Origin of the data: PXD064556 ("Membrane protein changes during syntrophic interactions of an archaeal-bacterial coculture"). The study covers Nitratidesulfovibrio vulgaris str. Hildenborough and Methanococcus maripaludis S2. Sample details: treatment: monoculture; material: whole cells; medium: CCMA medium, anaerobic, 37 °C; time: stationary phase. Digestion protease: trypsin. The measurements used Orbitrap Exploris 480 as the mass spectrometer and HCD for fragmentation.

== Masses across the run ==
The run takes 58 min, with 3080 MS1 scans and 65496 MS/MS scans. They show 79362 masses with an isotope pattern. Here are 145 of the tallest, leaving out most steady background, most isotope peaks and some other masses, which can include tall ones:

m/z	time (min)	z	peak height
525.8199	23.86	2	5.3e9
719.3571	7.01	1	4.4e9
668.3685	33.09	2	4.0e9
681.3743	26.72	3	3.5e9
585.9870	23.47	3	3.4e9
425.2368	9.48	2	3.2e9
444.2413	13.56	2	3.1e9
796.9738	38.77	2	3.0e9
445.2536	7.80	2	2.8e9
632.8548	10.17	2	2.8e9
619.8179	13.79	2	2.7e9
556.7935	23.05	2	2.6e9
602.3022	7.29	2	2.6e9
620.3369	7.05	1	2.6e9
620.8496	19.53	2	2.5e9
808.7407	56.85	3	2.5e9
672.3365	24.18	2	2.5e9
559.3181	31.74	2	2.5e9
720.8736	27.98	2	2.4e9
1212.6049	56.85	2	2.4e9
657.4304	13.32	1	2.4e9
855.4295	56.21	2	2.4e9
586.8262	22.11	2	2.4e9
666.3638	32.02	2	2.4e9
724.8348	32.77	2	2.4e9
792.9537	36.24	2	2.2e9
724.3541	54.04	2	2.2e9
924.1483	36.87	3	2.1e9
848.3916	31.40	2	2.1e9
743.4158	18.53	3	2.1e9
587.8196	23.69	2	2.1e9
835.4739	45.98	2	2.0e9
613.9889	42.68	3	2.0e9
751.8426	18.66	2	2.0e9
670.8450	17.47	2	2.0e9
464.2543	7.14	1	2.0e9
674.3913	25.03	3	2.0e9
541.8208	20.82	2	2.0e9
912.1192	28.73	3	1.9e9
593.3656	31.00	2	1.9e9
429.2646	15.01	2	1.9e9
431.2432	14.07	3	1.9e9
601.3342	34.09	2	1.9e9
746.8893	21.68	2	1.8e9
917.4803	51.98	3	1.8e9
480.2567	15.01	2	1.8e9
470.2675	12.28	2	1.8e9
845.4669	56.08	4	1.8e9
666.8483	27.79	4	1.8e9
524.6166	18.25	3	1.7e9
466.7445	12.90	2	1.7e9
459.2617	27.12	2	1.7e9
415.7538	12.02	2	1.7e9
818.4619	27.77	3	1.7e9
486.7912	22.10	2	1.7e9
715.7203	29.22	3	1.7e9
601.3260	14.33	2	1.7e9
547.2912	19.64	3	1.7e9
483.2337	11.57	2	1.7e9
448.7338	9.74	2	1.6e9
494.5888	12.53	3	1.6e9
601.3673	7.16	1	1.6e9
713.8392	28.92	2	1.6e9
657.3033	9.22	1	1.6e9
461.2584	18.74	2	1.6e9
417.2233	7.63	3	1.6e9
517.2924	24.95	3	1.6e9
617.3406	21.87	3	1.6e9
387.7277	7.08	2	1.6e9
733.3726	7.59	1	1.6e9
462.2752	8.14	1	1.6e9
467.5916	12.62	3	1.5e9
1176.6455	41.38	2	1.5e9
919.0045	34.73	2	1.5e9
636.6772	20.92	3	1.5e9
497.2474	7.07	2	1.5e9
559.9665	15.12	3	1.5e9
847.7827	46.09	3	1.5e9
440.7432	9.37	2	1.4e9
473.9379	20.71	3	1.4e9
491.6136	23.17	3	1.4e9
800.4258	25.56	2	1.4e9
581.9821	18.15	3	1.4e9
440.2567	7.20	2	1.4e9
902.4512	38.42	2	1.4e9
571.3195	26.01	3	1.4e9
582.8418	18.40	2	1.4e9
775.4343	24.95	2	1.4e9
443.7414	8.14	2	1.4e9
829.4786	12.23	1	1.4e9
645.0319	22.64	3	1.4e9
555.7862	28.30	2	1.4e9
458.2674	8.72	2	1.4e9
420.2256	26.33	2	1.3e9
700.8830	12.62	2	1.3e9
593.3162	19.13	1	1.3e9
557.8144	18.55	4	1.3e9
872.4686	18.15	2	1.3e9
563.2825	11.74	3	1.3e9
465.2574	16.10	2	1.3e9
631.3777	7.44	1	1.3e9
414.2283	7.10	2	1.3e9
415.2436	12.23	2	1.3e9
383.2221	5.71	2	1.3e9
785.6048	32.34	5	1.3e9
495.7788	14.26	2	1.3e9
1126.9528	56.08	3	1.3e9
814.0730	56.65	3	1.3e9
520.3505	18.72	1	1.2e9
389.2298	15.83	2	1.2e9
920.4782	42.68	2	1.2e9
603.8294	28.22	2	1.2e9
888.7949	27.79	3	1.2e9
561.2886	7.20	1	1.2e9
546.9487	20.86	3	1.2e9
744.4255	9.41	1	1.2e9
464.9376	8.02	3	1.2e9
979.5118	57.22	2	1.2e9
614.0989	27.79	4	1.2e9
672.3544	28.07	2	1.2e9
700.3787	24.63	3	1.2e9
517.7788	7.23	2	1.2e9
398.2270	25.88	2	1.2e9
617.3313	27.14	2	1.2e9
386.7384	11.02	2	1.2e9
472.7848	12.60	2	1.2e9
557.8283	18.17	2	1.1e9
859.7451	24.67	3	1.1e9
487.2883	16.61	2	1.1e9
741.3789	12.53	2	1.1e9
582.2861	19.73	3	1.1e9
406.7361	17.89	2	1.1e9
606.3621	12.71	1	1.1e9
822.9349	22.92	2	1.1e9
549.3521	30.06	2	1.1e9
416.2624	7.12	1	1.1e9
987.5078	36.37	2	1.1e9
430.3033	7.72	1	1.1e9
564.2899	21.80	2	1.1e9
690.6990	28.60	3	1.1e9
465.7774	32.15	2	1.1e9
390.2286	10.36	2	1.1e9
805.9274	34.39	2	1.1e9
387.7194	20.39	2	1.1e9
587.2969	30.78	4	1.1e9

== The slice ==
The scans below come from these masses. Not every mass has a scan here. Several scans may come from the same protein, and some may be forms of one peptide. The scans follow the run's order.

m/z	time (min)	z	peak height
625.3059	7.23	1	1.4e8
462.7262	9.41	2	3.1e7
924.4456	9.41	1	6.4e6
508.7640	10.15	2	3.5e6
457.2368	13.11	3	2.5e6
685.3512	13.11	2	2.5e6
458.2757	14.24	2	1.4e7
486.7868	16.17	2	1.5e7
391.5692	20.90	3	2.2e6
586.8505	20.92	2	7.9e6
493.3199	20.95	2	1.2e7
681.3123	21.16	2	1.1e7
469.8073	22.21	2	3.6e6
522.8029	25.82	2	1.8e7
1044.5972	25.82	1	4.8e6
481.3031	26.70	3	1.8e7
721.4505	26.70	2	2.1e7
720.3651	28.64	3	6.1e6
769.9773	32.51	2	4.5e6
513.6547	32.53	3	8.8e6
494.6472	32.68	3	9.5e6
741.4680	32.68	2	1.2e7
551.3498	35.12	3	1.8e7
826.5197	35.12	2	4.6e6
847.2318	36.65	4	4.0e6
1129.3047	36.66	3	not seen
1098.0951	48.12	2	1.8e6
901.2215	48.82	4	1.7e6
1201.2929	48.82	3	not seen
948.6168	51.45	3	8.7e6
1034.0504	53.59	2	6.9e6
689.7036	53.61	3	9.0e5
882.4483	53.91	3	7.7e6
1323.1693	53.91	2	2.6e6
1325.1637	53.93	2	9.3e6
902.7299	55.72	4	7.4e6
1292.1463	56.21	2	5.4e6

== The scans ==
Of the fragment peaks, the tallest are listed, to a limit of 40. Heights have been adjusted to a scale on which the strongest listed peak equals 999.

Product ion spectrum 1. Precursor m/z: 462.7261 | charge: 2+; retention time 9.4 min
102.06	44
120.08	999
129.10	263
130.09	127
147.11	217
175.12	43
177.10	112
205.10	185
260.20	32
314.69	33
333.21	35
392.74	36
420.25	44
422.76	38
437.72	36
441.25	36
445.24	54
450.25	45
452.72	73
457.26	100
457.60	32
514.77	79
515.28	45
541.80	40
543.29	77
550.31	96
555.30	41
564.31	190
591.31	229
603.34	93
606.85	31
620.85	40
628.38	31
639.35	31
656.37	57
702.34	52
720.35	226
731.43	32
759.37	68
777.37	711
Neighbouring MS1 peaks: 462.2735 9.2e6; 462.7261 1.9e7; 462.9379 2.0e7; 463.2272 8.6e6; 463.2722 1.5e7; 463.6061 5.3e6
ID: FGEGNSSVK
Chance of being right: 0.99
Annotation: 102.06 is Imm-E | 120.08 is Imm-F | 129.10 is y1-H2O | 130.09 is y1-NH3 | 147.11 is y1 | 177.10 is a2 | 205.10 is b2 | 333.21 is y3 | 420.25 is y4 | 591.31 is y6 | 702.34 is y7-H2O | 720.35 is y7 | 759.37 is y8-H2O | 777.37 is y8
Probably mixed in: KREELKDEVIK, 3+, precursor 462.94. Ions: 260.20 is y2 | 543.29 is b4 | 603.34 is y5 | 656.37 is b5 | 731.43 is y6

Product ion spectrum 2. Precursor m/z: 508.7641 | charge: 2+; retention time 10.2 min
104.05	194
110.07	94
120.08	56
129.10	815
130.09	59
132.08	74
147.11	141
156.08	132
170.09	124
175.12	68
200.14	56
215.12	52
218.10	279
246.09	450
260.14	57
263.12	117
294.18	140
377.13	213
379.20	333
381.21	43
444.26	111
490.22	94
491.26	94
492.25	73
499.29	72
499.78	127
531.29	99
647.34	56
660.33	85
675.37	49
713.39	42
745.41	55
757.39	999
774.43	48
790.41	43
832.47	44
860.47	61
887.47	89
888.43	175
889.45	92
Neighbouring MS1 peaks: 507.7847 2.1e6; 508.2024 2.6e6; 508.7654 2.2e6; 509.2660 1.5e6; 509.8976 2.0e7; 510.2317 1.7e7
ID: KMPEEINR
Chance of being right: 0.99
Annotation: 104.05 is Imm-M | 175.12 is y1 | 260.14 is b2 | 379.20 is y6 2+ | 531.29 is y4 | 660.33 is y5 | 757.39 is y6 | 888.43 is y7

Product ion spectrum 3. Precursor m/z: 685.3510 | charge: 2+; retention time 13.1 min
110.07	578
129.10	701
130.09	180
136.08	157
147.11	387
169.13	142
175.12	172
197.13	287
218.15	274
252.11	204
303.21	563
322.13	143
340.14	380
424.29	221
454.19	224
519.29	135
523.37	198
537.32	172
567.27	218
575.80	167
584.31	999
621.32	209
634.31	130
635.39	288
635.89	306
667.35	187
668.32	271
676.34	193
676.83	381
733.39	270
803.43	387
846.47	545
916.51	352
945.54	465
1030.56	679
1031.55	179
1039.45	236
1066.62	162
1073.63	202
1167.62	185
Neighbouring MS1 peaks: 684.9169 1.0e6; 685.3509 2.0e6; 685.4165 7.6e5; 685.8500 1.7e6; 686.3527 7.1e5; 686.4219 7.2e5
ID: AMHNLTQENLAK
Chance of being right: 0.99
Annotation: 110.07 is Imm-H | 129.10 is y1-H2O | 130.09 is y1-NH3 | 147.11 is y1 | 218.15 is y2 | 252.11 is internal HN | 322.13 is b3-H2O | 340.14 is b3 | 454.19 is b4 | 567.27 is b5 | 575.80 is y10-NH3 2+ | 584.31 is y10 2+ | 668.32 is b6 | 803.43 is y7 | 916.51 is y8 | 1030.56 is y9 | 1039.45 is b9 | 1167.62 is y10

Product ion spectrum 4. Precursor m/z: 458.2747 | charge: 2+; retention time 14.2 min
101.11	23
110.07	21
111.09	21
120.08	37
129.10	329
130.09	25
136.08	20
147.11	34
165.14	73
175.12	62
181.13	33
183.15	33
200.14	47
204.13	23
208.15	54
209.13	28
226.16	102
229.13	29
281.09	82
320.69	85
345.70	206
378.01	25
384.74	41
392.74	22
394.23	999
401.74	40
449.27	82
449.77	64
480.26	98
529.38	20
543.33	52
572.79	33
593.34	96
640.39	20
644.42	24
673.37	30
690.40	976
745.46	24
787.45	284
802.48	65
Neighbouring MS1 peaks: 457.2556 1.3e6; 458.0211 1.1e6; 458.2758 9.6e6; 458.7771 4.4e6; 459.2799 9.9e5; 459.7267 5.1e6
ID: KPPITGRF
Chance of being right: 0.99
Annotation: 101.11 is a1 | 120.08 is Imm-F | 208.15 is b2-H2O | 209.13 is b2-NH3 | 226.16 is b2 | 345.70 is y6 2+ | 394.23 is y7 2+ | 449.27 is parent-H2O 2+ | 480.26 is y4 | 593.34 is y5 | 673.37 is y6-NH3 | 690.40 is y6 | 787.45 is y7

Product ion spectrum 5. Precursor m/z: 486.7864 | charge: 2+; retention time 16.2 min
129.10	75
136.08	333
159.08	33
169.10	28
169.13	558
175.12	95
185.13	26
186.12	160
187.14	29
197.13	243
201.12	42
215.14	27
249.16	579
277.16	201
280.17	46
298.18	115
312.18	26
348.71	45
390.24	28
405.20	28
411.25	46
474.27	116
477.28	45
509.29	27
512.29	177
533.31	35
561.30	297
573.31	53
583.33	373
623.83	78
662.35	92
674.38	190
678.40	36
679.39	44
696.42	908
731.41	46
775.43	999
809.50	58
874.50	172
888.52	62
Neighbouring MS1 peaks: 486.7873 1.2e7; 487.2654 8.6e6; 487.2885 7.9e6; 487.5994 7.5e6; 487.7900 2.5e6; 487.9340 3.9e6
ID: YILATVHR
Chance of being right: 0.99
Annotation: 136.08 is Imm-Y | 175.12 is y1 | 185.13 is internal LA | 201.12 is internal TV | 249.16 is a2 | 277.16 is b2 | 312.18 is y2 | 348.71 is y6 2+ | 390.24 is b3 | 411.25 is y3 | 512.29 is y4 | 583.33 is y5 | 678.40 is y6-H2O | 679.39 is y6-NH3 | 696.42 is y6 | 809.50 is y7
Probably mixed in: NVTGAELIEKGGGSK, 3+, precursor 487.27. Ions: 533.31 is y6 | 662.35 is y7 | 775.43 is y8 | 888.52 is y9

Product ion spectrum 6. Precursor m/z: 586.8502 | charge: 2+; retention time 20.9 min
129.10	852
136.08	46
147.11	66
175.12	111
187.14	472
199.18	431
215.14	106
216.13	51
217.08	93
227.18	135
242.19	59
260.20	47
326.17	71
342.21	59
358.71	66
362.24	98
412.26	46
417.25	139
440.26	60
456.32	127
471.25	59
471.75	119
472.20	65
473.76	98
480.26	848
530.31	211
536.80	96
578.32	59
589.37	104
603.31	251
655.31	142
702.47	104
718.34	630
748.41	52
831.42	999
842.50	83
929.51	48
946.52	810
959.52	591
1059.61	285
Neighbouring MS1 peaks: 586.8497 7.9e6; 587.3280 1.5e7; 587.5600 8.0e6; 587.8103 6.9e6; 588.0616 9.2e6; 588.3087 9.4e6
ID: ILDELNISKK
Chance of being right: 0.99
Annotation: 129.10 is y1-H2O | 147.11 is y1 | 199.18 is a2 | 227.18 is b2 | 342.21 is b3 | 362.24 is y3 | 471.25 is b4 | 472.20 is internal DELN | 473.76 is y8 2+ | 530.31 is y9 2+ | 589.37 is y5 | 929.51 is y8-NH3 | 946.52 is y8 | 1059.61 is y9
Probably mixed in: TLKLDADLER, 2+, precursor 587.33. Ions: 175.12 is y1 | 215.14 is b2 | 417.25 is y3 | 456.32 is b4 | 603.31 is y5 | 718.34 is y6 | 831.42 is y7 | 959.52 is y8

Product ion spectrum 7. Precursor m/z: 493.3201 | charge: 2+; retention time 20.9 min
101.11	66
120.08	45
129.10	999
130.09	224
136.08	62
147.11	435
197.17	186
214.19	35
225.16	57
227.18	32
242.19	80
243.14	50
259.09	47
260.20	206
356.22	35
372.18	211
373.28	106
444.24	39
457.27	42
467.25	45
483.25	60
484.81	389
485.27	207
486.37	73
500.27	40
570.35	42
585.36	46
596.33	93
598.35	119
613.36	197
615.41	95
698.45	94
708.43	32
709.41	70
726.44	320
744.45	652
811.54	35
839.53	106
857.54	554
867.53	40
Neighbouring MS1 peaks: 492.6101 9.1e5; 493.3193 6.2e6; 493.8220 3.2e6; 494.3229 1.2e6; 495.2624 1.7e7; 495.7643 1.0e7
ID: KIEEILLK
Chance of being right: 0.99
Annotation: 101.11 is a1 | 129.10 is y1-H2O | 130.09 is y1-NH3 | 147.11 is y1 | 214.19 is a2 | 225.16 is b2-NH3 | 227.18 is internal IL | 242.19 is b2 | 243.14 is internal IE | 259.09 is internal EE | 260.20 is y2 | 356.22 is internal EIL | 372.18 is internal IEE | 373.28 is y3 | 483.25 is b4-NH3 | 484.81 is parent-NH3 2+ | 486.37 is y4 | 500.27 is b4 | 585.36 is a5 | 596.33 is b5-NH3 | 613.36 is b5 | 615.41 is y5 | 698.45 is a6 | 708.43 is b6-H2O | 709.41 is b6-NH3 | 726.44 is b6 | 744.45 is y6 | 839.53 is b7 | 857.54 is y7

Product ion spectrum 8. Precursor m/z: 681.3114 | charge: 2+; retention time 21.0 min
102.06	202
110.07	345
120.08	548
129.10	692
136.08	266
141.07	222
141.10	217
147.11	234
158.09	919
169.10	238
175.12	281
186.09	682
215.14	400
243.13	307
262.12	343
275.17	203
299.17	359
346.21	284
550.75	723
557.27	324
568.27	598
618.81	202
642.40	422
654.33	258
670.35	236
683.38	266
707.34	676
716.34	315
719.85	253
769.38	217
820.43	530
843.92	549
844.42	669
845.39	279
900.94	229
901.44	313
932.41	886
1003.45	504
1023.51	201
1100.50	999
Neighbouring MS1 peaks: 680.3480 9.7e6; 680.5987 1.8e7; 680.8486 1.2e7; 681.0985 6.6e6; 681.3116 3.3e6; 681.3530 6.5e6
ID: FNPASETYNYR
Chance of being right: 0.99
Annotation: 102.06 is Imm-E | 120.08 is Imm-F | 136.08 is Imm-Y | 158.09 is y1-NH3 | 175.12 is y1 | 262.12 is b2 | 550.75 is y9 2+ | 716.34 is y5 | 932.41 is y7 | 1003.45 is y8 | 1100.50 is y9
Probably mixed in: NALEIDANNKVVMAGGVDSHSHIAGAK, 4+, precursor 680.35. Ions: 147.11 is y1 | 186.09 is b2 | 275.17 is y3 | 299.17 is b3 | 346.21 is y4 | 683.38 is y7

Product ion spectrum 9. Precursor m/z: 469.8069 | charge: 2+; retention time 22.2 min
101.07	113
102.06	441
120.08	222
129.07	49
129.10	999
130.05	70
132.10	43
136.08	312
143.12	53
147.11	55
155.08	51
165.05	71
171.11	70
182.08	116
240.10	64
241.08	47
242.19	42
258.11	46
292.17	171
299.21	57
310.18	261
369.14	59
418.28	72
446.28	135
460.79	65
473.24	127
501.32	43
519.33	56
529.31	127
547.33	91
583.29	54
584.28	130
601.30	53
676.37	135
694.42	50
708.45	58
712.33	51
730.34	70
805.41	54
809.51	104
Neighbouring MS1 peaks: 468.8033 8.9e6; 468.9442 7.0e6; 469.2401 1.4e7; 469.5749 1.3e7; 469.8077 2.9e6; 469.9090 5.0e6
ID: VLLEVLPR
Chance of being right: 0.55
Next best: none of these [0.45]
Annotation: 102.06 is Imm-E | 460.79 is parent-H2O 2+ | 708.45 is y6-H2O

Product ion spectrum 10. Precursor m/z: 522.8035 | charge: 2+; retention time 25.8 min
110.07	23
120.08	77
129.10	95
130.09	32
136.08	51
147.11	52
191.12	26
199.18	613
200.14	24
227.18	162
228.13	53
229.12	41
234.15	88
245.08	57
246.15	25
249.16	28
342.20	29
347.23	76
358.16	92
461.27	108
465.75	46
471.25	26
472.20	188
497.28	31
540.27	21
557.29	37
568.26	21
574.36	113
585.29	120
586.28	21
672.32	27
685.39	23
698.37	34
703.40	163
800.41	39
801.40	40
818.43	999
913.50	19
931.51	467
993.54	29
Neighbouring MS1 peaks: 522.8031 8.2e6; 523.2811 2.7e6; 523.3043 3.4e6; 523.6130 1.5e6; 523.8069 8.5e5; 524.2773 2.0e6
Relative to scan 6, the neutral mass is about 128.09 Da lighter. Recurring here: scan 6's b2, b3, b4 and y1. Moved by the same mass: scan 6's y3 to 234.15 (y2 here), y5 to 461.27 (y4 here), y8 to 818.43 (y7 here), y9 to 931.51 (y8 here).
ID: ILDELNISK
Chance of being right: 0.99
Annotation: 129.10 is y1-H2O | 130.09 is y1-NH3 | 147.11 is y1 | 199.18 is a2 | 200.14 is internal LN-CO | 227.18 is b2 | 228.13 is internal LN | 229.12 is internal LD | 234.15 is y2 | 245.08 is internal DE | 342.20 is b3 | 347.23 is y3 | 358.16 is internal LDE | 461.27 is y4 | 471.25 is b4 | 472.20 is internal DELN | 574.36 is y5 | 685.39 is y6-H2O | 698.37 is b6 | 703.40 is y6 | 800.41 is y7-H2O | 801.40 is y7-NH3 | 818.43 is y7 | 913.50 is y8-H2O | 931.51 is y8

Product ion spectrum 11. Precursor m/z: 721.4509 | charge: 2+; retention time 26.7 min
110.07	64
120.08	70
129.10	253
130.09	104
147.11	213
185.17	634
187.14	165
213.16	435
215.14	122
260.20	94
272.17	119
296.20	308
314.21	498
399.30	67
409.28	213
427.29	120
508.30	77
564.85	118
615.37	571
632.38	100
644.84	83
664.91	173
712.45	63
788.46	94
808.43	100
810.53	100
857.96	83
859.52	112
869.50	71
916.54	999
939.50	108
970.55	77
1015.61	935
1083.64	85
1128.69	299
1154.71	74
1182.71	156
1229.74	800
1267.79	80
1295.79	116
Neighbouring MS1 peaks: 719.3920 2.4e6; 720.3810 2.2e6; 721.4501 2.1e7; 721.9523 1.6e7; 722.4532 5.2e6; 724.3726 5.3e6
ID: IVTIVGARPQFIK
Chance of being right: 0.99
Annotation: 120.08 is Imm-F | 129.10 is y1-H2O | 130.09 is y1-NH3 | 147.11 is y1 | 185.17 is a2 | 187.14 is internal TI-CO | 213.16 is b2 | 215.14 is internal TI | 260.20 is y2 | 296.20 is b3-H2O | 314.21 is b3 | 399.30 is a4 | 409.28 is b4-H2O | 427.29 is b4 | 564.85 is y10 2+ | 615.37 is y11 2+ | 632.38 is y5 | 664.91 is y12 2+ | 810.53 is b8 | 859.52 is y7 | 916.54 is y8 | 1015.61 is y9 | 1128.69 is y10 | 1154.71 is a11 | 1182.71 is b11 | 1229.74 is y11 | 1267.79 is a12 | 1295.79 is b12

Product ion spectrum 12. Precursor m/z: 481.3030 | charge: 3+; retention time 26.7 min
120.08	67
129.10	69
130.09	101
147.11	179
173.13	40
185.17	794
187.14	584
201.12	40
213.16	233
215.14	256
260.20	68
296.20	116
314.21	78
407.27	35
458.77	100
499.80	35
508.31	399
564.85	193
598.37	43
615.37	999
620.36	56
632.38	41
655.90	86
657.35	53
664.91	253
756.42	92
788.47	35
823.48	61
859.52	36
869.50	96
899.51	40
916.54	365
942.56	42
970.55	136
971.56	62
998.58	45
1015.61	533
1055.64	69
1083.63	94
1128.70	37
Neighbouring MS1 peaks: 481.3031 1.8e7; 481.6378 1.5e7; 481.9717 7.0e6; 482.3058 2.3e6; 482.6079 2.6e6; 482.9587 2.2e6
The same neutral mass as scan 11, at another charge and at about the same time. The peaks in common include that scan's y5, y7, y8, y9, y10, y10 2+, y11 2+ and y12 2+.
ID: IVTIVGARPQFIK
Chance of being right: 0.99
Annotation: 120.08 is Imm-F | 129.10 is y1-H2O | 130.09 is y1-NH3 | 147.11 is y1 | 173.13 is internal VT-CO | 185.17 is a2 | 187.14 is internal TI-CO | 201.12 is internal VT | 213.16 is b2 | 215.14 is internal TI | 260.20 is y2 | 296.20 is b3-H2O | 314.21 is b3 | 407.27 is y3 | 458.77 is y8 2+ | 499.80 is y9-NH3 2+ | 508.31 is y9 2+ | 564.85 is y10 2+ | 615.37 is y11 2+ | 632.38 is y5 | 655.90 is y12-H2O 2+ | 664.91 is y12 2+ | 788.47 is y6 | 859.52 is y7 | 899.51 is y8-NH3 | 916.54 is y8 | 998.58 is y9-NH3 | 1015.61 is y9 | 1128.70 is y10

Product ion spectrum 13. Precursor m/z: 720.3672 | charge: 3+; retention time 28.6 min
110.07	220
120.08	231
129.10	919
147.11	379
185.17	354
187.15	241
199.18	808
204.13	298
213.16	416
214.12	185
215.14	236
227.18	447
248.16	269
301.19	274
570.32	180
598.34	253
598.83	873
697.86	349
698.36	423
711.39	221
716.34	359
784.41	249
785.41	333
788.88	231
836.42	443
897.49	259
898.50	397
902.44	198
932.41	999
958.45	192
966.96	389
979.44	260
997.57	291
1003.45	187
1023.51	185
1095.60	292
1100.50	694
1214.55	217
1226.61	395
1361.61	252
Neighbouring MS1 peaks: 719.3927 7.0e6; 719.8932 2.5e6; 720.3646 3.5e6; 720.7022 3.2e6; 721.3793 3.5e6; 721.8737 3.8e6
Relative to scan 8, this peptide measures about 797.47 Da heavier. Shared peaks include scan 8's y5, y7, y8 and y9.
ID: ILENISKFNPASETYNYR
Chance of being right: 0.99
Annotation: 120.08 is Imm-F | 199.18 is a2 | 227.18 is b2 | 716.34 is y5 | 788.88 is y13 2+ | 836.42 is y14-H2O 2+ | 902.44 is y15 2+ | 932.41 is y7 | 958.45 is y16-NH3 2+ | 966.96 is y16 2+ | 1003.45 is y8 | 1023.51 is y17 2+ | 1100.50 is y9 | 1214.55 is y10 | 1361.61 is y11

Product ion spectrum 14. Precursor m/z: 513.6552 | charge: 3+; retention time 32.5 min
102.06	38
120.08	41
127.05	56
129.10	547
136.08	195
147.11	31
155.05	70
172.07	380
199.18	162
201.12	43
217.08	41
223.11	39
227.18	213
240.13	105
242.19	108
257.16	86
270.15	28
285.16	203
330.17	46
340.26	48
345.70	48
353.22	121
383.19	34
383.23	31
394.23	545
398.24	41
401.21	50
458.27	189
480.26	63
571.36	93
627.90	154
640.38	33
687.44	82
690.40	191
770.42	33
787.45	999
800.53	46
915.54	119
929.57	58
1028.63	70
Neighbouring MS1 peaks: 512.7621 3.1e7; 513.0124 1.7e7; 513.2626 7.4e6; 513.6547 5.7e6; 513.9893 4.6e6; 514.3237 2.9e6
Relative to scan 4, this peptide measures about 623.41 Da heavier. Shared peaks include scan 4's y4, y6, y6 2+, y7 and y7 2+.
ID: GNIILIKPPITGRF
Chance of being right: 0.99
Annotation: 120.08 is Imm-F | 155.05 is b2-NH3 | 172.07 is b2 | 199.18 is internal II-CO | 227.18 is internal II | 242.19 is internal IK | 257.16 is a3 | 285.16 is b3 | 340.26 is internal IIL | 345.70 is y6 2+ | 394.23 is y7 2+ | 398.24 is b4 | 458.27 is y8 2+ | 480.26 is y4 | 571.36 is y10 2+ | 627.90 is y11 2+ | 687.44 is b13 2+ | 690.40 is y6 | 770.42 is y7-NH3 | 787.45 is y7 | 915.54 is y8 | 1028.63 is y9

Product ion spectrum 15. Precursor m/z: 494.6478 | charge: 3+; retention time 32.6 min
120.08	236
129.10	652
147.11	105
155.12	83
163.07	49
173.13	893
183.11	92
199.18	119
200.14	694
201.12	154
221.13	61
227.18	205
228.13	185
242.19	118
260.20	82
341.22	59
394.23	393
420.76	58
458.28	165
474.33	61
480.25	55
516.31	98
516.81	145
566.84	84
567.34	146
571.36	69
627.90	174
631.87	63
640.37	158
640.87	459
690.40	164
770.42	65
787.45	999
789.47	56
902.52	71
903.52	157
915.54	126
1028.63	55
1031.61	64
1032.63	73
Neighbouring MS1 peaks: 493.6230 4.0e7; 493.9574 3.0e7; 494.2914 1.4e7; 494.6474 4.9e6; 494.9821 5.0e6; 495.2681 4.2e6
Relative to scan 14, this peptide measures about 57.02 Da lighter. The peaks in common include that scan's y6, y7, y7 2+, y8, y8 2+, y9, y10 2+ and y11 2+. Moved by the same mass: scan 14's b3 to 228.13 (b2 here), b4 to 341.22 (b3 here).
ID: NIILIKPPITGRF
Chance of being right: 0.99
Annotation: 120.08 is Imm-F | 199.18 is internal II-CO | 200.14 is a2 | 227.18 is internal II | 228.13 is b2 | 242.19 is internal IK | 341.22 is b3 | 394.23 is y7 2+ | 458.28 is y8 2+ | 480.25 is y4 | 571.36 is y10 2+ | 627.90 is y11 2+ | 690.40 is y6 | 770.42 is y7-NH3 | 787.45 is y7 | 915.54 is y8 | 1028.63 is y9

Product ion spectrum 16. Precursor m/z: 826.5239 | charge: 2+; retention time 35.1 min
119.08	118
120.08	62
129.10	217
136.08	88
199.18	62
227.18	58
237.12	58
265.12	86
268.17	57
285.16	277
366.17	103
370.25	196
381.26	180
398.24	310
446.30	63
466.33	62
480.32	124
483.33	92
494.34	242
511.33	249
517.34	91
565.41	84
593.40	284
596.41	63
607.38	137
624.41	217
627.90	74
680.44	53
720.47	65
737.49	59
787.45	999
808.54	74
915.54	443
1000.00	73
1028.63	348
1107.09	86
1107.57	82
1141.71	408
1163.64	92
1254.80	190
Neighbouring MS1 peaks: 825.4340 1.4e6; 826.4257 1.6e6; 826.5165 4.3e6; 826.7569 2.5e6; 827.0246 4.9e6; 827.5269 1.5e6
Against scan 14, this peptide measures about 113.09 Da heavier. Recurring here: that scan's y7, y8, y9 and y11 2+. Moved by the same mass: scan 14's b2 to 285.16 (b3 here), b3 to 398.24 (b4 here), b4 to 511.33 (b5 here).
ID: IGNIILIKPPITGRF
Chance of being right: 0.90
Annotation: 120.08 is Imm-F | 199.18 is internal II-CO | 227.18 is internal II | 285.16 is b3 | 370.25 is a4 | 398.24 is b4 | 483.33 is a5 | 511.33 is b5 | 596.41 is a6 | 607.38 is b6-NH3 | 624.41 is b6 | 627.90 is y11 2+ | 720.47 is b7-NH3 | 737.49 is b7 | 787.45 is y7 | 915.54 is y8 | 1028.63 is y9 | 1141.71 is y10 | 1254.80 is y11

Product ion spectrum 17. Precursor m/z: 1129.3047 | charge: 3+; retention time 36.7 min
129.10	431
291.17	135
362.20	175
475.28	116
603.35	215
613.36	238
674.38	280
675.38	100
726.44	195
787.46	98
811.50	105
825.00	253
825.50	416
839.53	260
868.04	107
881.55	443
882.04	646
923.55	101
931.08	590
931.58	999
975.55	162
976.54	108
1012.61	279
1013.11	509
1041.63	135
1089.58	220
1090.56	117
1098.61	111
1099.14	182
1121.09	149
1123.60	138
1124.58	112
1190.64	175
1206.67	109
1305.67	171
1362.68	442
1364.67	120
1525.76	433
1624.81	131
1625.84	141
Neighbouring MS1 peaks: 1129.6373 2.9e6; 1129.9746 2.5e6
Against scan 7, the neutral mass is about 2400.27 Da heavier. The peaks in common include that scan's b5, b6 and b7.
ID: KIEEILLKEKPDLVLVYGDTNSTIAGALAGSK
Chance of being right: 0.99
Annotation: 129.10 is y1-H2O | 291.17 is y3 | 362.20 is y4 | 475.28 is y5 | 603.35 is y7 | 613.36 is b5 | 674.38 is y8 | 726.44 is b6 | 787.46 is y9 | 825.00 is b14 2+ | 825.50 is b14 2+ isotope | 839.53 is b7 | 881.55 is b15 2+ | 882.04 is b15 2+ isotope | 931.08 is b16 2+ | 931.58 is b16 2+ isotope | 975.55 is y11 | 1012.61 is b17 2+ | 1013.11 is b17 2+ isotope | 1089.58 is y12 | 1098.61 is b19 2+ | 1190.64 is y13 | 1305.67 is y14 | 1362.68 is y15 | 1525.76 is y16 | 1624.81 is y17

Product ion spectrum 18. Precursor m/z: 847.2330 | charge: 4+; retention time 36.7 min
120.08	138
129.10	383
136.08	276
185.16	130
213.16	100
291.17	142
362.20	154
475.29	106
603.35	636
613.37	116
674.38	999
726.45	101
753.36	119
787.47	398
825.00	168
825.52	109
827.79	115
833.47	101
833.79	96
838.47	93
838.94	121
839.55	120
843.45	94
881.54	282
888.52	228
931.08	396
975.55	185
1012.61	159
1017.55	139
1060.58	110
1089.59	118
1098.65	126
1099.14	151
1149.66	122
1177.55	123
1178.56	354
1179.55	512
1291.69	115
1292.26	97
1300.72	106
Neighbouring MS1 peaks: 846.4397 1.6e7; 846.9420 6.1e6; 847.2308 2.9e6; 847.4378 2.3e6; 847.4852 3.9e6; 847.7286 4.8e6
The same neutral mass as scan 17, at another charge and at about the same time. The peaks in common include that scan's y3, y4, y5, y7, y8, y9, y11 and y12.
ID: KIEEILLKEKPDLVLVYGDTNSTIAGALAGSK
Chance of being right: 0.90
Annotation: 129.10 is y1-H2O | 136.08 is Imm-Y | 185.16 is internal LV-CO | 213.16 is internal LV | 291.17 is y3 | 362.20 is y4 | 475.29 is y5 | 603.35 is y7 | 674.38 is y8 | 726.45 is b6 | 787.47 is y9 | 825.00 is b14 2+ | 833.47 is b22 3+ | 881.54 is b15 2+ | 888.52 is y10 | 931.08 is b16 2+ | 975.55 is y11 | 1012.61 is b17 2+ | 1089.59 is y12 | 1291.69 is b23-NH3 2+

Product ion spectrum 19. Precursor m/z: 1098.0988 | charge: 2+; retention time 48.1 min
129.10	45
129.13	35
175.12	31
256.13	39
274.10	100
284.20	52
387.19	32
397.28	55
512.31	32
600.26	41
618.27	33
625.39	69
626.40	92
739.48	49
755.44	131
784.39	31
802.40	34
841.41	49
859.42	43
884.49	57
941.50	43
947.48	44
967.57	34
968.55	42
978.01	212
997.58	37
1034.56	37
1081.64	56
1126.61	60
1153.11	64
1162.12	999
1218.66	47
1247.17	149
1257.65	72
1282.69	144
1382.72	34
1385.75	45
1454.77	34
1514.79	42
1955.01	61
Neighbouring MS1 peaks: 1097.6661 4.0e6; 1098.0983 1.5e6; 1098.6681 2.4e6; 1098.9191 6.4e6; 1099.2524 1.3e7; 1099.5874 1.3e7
ID: LISPVGYLEMIYLENNAKK
Chance of being right: 0.60
Next best: none of these [0.40]
Annotation: 129.10 is y1-H2O | 941.50 is y16 2+
Probably mixed in: SDALSGSLAGIPGTLPETLEKMEIEPQLLER, 3+, precursor 1098.91. Ions: 175.12 is y1 | 274.10 is b3 | 387.19 is b4 | 618.27 is b7 | 755.44 is y6 | 802.40 is b9 | 859.42 is b10 | 884.49 is y7 | 1126.61 is y9 | 1257.65 is y10 | 1385.75 is y11 | 1514.79 is y12 | 1955.01 is y16

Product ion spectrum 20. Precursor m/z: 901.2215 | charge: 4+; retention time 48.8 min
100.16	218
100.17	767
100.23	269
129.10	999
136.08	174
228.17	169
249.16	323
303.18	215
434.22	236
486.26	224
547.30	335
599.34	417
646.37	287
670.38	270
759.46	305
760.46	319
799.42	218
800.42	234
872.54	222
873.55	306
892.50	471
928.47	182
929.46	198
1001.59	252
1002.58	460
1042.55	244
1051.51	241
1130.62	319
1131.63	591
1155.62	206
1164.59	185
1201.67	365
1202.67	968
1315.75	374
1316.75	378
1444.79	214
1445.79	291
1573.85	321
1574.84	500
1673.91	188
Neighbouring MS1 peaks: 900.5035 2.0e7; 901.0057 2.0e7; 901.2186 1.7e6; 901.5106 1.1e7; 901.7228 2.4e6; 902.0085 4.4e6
ID: YILATVHRAENTDIKENLENIINAFIESNEK
Chance of being right: 0.60
Next best: none of these [0.40]
Annotation: 129.10 is y1-H2O | 136.08 is Imm-Y | 249.16 is a2 | 799.42 is b14 2+ | 1042.55 is b27 3+ | 1051.51 is y9 | 1164.59 is y10
Probably mixed in: KVEELAEEIIVLMGAR, 2+, precursor 900.50. Ions: 228.17 is b2 | 303.18 is y3 | 434.22 is y4 | 486.26 is b4 | 547.30 is y5 | 599.34 is b5 | 646.37 is y6 | 670.38 is b6 | 759.46 is y7 | 872.54 is y8 | 1001.59 is y9 | 1130.62 is y10 | 1201.67 is y11

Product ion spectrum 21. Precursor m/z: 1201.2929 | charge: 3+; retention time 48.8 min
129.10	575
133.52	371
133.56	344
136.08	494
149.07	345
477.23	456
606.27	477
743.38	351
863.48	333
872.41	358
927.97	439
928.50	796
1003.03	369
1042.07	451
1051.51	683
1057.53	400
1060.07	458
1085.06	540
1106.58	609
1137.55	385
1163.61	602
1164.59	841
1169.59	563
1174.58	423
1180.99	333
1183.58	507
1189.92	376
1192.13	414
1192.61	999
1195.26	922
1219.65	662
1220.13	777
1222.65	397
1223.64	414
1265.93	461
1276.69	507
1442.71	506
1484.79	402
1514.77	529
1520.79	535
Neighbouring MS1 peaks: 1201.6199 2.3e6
ID: YILATVHRAENTDIKENLENIINAFIESNEK
Chance of being right: 0.90
Annotation: 129.10 is y1-H2O | 136.08 is Imm-Y | 477.23 is y4 | 606.27 is y5 | 863.48 is b15 2+ | 927.97 is b16 2+ | 1003.03 is y17 2+ | 1051.51 is y9 | 1164.59 is y10 | 1195.26 is parent-H2O 3+ | 1219.65 is b21 2+ | 1484.79 is b13 | 1520.79 is y26 2+

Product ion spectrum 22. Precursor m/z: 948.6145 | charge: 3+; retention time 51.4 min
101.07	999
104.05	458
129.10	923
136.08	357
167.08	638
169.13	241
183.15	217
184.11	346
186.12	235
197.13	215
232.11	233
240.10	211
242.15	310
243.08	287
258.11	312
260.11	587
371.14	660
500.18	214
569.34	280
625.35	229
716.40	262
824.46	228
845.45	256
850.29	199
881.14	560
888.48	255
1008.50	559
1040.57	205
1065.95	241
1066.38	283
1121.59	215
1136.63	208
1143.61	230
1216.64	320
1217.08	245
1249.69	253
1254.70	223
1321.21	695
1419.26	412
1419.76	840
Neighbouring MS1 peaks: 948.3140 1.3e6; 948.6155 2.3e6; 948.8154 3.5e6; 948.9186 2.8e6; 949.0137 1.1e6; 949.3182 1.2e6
ID: unidentified

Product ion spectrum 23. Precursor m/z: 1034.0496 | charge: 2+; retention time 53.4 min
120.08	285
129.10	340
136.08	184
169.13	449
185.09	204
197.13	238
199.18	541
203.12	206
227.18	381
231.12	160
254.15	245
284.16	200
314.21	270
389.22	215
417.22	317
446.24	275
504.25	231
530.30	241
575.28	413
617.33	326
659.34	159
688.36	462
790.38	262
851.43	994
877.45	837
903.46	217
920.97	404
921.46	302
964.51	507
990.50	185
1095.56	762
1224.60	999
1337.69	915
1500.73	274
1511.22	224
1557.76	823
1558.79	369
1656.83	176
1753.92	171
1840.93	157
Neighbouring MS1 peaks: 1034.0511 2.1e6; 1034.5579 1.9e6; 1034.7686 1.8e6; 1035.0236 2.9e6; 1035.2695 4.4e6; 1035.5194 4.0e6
ID: LISPVGYLEMIYLENNAK
Chance of being right: 0.99
Annotation: 129.10 is y1-H2O | 136.08 is Imm-Y | 169.13 is internal PV-CO | 185.09 is internal SP | 197.13 is internal PV | 199.18 is a2 | 227.18 is b2 | 254.15 is internal PVG | 284.16 is internal SPV | 314.21 is b3 | 417.22 is internal PVGY | 446.24 is y4 | 530.30 is internal PVGYL | 575.28 is y5 | 659.34 is internal PVGYLE | 688.36 is y6 | 851.43 is y7 | 877.45 is y15 2+ | 920.97 is y16 2+ | 964.51 is y8 | 1095.56 is y9 | 1224.60 is y10 | 1337.69 is y11 | 1500.73 is y12 | 1557.76 is y13 | 1656.83 is y14 | 1840.93 is y16

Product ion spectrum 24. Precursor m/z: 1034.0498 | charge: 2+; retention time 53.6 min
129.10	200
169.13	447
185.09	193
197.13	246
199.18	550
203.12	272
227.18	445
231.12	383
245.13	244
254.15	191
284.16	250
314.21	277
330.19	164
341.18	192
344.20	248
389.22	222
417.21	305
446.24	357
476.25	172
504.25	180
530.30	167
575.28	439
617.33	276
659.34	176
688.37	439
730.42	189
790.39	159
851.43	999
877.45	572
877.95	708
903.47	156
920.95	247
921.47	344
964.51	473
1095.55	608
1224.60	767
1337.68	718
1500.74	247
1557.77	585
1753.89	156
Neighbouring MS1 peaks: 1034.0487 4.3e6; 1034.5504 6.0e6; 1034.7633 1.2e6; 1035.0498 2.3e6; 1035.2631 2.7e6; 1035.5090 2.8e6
The same precursor as scan 23 and at about the same time. Shared peaks include that scan's y8, y9, y10, y11, y12, y13, y15 2+ and y16 2+.
ID: LISPVGYLEMIYLENNAK
Chance of being right: 0.99
Annotation: 129.10 is y1-H2O | 169.13 is internal PV-CO | 185.09 is internal SP | 197.13 is internal PV | 199.18 is a2 | 227.18 is b2 | 254.15 is internal PVG | 284.16 is internal SPV | 314.21 is b3 | 341.18 is internal SPVG | 417.21 is internal PVGY | 446.24 is y4 | 530.30 is internal PVGYL | 575.28 is y5 | 659.34 is internal PVGYLE | 688.37 is y6 | 730.42 is b7 | 851.43 is y7 | 877.45 is y15 2+ | 877.95 is y15 2+ isotope | 920.95 is y16 2+ | 964.51 is y8 | 1095.55 is y9 | 1224.60 is y10 | 1337.68 is y11 | 1500.74 is y12 | 1557.77 is y13 | 1753.89 is y15

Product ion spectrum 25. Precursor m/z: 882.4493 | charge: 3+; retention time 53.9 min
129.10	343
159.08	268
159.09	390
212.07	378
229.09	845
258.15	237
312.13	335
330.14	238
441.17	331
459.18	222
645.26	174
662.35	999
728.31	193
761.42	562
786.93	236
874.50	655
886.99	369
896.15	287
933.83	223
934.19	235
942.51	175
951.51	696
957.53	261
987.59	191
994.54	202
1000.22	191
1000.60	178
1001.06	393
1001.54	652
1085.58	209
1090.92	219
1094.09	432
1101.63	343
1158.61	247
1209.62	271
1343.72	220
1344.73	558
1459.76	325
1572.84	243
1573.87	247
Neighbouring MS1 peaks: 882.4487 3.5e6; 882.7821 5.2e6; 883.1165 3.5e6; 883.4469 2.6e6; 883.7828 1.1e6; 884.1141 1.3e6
ID: NNTEWVETVLDGWNILVGSNKEK
Chance of being right: 0.99
Annotation: 129.10 is y1-H2O | 159.09 is Imm-W | 212.07 is b2-NH3 | 229.09 is b2 | 258.15 is y2-H2O | 312.13 is b3-H2O | 330.14 is b3 | 441.17 is b4-H2O | 459.18 is b4 | 645.26 is b5 | 662.35 is y6 | 761.42 is y7 | 786.93 is y14 2+ | 874.50 is y8 | 886.99 is y16 2+ | 942.51 is y17-H2O 2+ | 951.51 is y17 2+ | 987.59 is y9 | 1085.58 is y19-NH3 2+ | 1094.09 is y19 2+ | 1101.63 is y10 | 1158.61 is y20 2+ | 1344.73 is y12 | 1459.76 is y13 | 1572.84 is y14

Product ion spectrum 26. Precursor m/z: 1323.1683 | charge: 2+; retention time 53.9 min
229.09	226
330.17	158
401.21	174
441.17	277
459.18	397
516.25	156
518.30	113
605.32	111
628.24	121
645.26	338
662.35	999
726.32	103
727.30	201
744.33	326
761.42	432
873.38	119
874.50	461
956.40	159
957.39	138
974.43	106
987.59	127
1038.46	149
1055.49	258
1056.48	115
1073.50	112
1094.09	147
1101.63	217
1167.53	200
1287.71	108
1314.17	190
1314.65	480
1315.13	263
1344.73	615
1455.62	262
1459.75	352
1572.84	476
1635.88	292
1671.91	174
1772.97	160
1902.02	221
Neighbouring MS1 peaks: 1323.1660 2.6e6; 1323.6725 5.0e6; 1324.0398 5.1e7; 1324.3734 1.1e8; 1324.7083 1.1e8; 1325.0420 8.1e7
The same neutral mass as scan 25, in a different charge state and at about the same time. Recurring here: scan 25's y7, y8, y9, y10, y12, y13, y14 and y19 2+.
ID: NNTEWVETVLDGWNILVGSNKEK
Chance of being right: 0.99
Annotation: 229.09 is b2 | 330.17 is internal VET | 441.17 is b4-H2O | 459.18 is b4 | 516.25 is internal TEWV | 518.30 is y4 | 605.32 is y5 | 628.24 is b5-NH3 | 645.26 is b5 | 662.35 is y6 | 726.32 is b6-H2O | 727.30 is b6-NH3 | 744.33 is b6 | 761.42 is y7 | 873.38 is b7 | 874.50 is y8 | 956.40 is b8-H2O | 957.39 is b8-NH3 | 974.43 is b8 | 987.59 is y9 | 1055.49 is b9-H2O | 1056.48 is b9-NH3 | 1073.50 is b9 | 1094.09 is y19 2+ | 1101.63 is y10 | 1287.71 is y11 | 1314.17 is parent-H2O 2+ | 1314.65 is parent-NH3 2+ | 1344.73 is y12 | 1459.75 is y13 | 1572.84 is y14 | 1671.91 is y15 | 1772.97 is y16 | 1902.02 is y17

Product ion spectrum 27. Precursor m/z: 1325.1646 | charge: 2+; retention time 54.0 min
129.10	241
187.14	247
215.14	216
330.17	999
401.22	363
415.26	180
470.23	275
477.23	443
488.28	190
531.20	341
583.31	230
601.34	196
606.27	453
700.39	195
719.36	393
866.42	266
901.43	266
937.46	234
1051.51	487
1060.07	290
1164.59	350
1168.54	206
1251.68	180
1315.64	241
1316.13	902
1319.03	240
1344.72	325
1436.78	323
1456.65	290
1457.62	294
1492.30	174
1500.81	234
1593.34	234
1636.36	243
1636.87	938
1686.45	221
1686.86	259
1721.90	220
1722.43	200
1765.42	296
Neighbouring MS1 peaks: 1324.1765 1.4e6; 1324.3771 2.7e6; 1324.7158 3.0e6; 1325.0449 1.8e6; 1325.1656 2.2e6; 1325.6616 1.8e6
ID: AENTDIKENLENIINAFIESNEK picked at isotope +1
Chance of being right: 0.85
Next best: none of these [0.15]
Annotation: 129.10 is y1-H2O | 330.17 is internal TDI | 477.23 is y4 | 531.20 is b5 | 606.27 is y5 | 719.36 is y6 | 866.42 is y7 | 901.43 is b8 | 937.46 is y8 | 1051.51 is y9 | 1164.59 is y10 | 1315.64 is parent-H2O 2+ | 1316.13 is parent-NH3 2+

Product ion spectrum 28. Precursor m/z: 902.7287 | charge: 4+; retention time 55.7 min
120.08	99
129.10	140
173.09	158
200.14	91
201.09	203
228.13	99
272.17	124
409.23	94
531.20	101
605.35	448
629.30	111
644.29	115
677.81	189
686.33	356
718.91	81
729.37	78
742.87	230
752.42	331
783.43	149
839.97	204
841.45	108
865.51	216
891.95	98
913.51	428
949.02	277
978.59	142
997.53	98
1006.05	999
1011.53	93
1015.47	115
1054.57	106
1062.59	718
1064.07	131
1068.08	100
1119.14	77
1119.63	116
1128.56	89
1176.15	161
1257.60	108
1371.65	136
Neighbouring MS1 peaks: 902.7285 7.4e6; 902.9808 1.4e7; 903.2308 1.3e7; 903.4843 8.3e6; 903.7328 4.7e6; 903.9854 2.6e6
ID: AENTDIKENLENIINAFIESNEKIIFPVHPR
Chance of being right: 0.99
Annotation: 120.08 is Imm-F | 173.09 is a2 | 200.14 is internal NL-CO | 201.09 is b2 | 228.13 is internal NL | 272.17 is y2 | 409.23 is y3 | 531.20 is b5 | 605.35 is y5 | 629.30 is b11 2+ | 644.29 is b6 | 677.81 is b12-NH3 2+ | 686.33 is b12 2+ | 718.91 is y12 2+ | 742.87 is b13 2+ | 752.42 is y6 | 783.43 is y13 2+ | 839.97 is y14 2+ | 865.51 is y7 | 891.95 is b16 2+ | 913.51 is y15 2+ | 949.02 is y16 2+ | 978.59 is y8 | 997.53 is y17-NH3 2+ | 1006.05 is y17 2+ | 1015.47 is b9 | 1062.59 is y18 2+ | 1128.56 is b10 | 1176.15 is y20 2+ | 1257.60 is b11 | 1371.65 is b12

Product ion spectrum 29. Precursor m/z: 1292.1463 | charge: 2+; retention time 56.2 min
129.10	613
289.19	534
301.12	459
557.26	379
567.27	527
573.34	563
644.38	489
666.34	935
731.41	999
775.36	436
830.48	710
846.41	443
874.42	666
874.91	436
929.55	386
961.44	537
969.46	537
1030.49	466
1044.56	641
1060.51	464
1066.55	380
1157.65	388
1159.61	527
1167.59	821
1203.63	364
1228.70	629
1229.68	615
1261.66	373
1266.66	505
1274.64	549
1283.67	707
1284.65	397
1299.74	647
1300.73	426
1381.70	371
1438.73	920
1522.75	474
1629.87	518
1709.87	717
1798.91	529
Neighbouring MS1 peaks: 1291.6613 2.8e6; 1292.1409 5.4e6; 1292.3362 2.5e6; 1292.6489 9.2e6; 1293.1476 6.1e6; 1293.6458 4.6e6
ID: NEGINSGIFNVGDVMYDSLLNALK
Chance of being right: 0.90
Annotation: 129.10 is y1-H2O | 301.12 is b3 | 1167.59 is y10 | 1266.66 is y11 | 1381.70 is y12 | 1438.73 is y13 | 1798.91 is y16

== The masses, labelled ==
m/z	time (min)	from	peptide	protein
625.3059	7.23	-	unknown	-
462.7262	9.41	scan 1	FGEGNSSVK	MMP0357
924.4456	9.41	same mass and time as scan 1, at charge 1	FGEGNSSVK	MMP0357
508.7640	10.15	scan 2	KMPEEINR	MMP0357
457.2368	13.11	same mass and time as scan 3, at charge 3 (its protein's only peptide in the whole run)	AMHNLTQENLAK	Helix-turn-helix DNA binding protein (Q6LZF5) (rests on one peptide)
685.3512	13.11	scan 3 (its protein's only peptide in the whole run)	AMHNLTQENLAK	Helix-turn-helix DNA binding protein (Q6LZF5) (rests on one peptide)
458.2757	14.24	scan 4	KPPITGRF	Conserved hypothetical archaeal protein (Q6LZ93)
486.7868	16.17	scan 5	YILATVHR	MMP0357
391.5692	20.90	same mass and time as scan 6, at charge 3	ILDELNISKK	MMP0357
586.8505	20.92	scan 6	ILDELNISKK	MMP0357
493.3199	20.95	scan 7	KIEEILLK	MMP0357
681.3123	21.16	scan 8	FNPASETYNYR	MMP0357
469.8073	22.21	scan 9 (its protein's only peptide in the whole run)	VLLEVLPR (uncertain)	peptidoglycan lytic exotransglycosylase (Q72DP2), if the peptide is right (rests on one peptide)
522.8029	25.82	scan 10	ILDELNISK	MMP0357
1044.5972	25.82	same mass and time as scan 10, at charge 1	ILDELNISK	MMP0357
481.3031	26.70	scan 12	IVTIVGARPQFIK	MMP0357
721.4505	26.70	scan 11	IVTIVGARPQFIK	MMP0357
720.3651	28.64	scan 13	ILENISKFNPASETYNYR	MMP0357
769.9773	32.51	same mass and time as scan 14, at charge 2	GNIILIKPPITGRF	Conserved hypothetical archaeal protein (Q6LZ93)
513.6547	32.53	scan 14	GNIILIKPPITGRF	Conserved hypothetical archaeal protein (Q6LZ93)
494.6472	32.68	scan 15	NIILIKPPITGRF	Conserved hypothetical archaeal protein (Q6LZ93)
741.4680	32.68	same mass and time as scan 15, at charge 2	NIILIKPPITGRF	Conserved hypothetical archaeal protein (Q6LZ93)
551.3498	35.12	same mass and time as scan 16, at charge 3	IGNIILIKPPITGRF	Conserved hypothetical archaeal protein (Q6LZ93)
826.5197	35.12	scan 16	IGNIILIKPPITGRF	Conserved hypothetical archaeal protein (Q6LZ93)
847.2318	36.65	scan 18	KIEEILLKEKPDLVLVYGDTNSTIAGALAGSK	MMP0357
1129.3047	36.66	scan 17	KIEEILLKEKPDLVLVYGDTNSTIAGALAGSK	MMP0357
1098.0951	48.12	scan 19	LISPVGYLEMIYLENNAKK (uncertain)	MMP0357, if the peptide is right
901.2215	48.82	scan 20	YILATVHRAENTDIKENLENIINAFIESNEK (uncertain)	MMP0357, if the peptide is right
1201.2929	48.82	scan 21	YILATVHRAENTDIKENLENIINAFIESNEK	MMP0357
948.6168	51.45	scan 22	unknown	-
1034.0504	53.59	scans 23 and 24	LISPVGYLEMIYLENNAK	MMP0357
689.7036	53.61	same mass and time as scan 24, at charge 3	LISPVGYLEMIYLENNAK	MMP0357
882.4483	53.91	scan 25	NNTEWVETVLDGWNILVGSNKEK	MMP0357
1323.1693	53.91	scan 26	NNTEWVETVLDGWNILVGSNKEK	MMP0357
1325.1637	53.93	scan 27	AENTDIKENLENIINAFIESNEK picked at isotope +1	MMP0357
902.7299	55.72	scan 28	AENTDIKENLENIINAFIESNEKIIFPVHPR	MMP0357
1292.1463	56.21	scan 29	NEGINSGIFNVGDVMYDSLLNALK	MMP0357

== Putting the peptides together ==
- Scans 1, 2, 5, 6, 7, 8, 10, 11, 12, 13, 17, 18, 21, 23, 24, 25, 26, 27, 28 and 29: 16 peptides of UDP-N-acetylglucosamine 2-epimerase homolog (MMP0357, Q6M0B4). These scans cover residues 3-15, 76-107, 125-132, 155-178, 187-196, 198-236, 258-275 and 300-349 of its 357 residues. Scans 19 and 20 may belong here too.
- Scans 4, 14, 15 and 16: 4 peptides of Conserved hypothetical archaeal protein (MMP0736, Q6LZ93). These scans cover residues 70-84 of its 84 residues.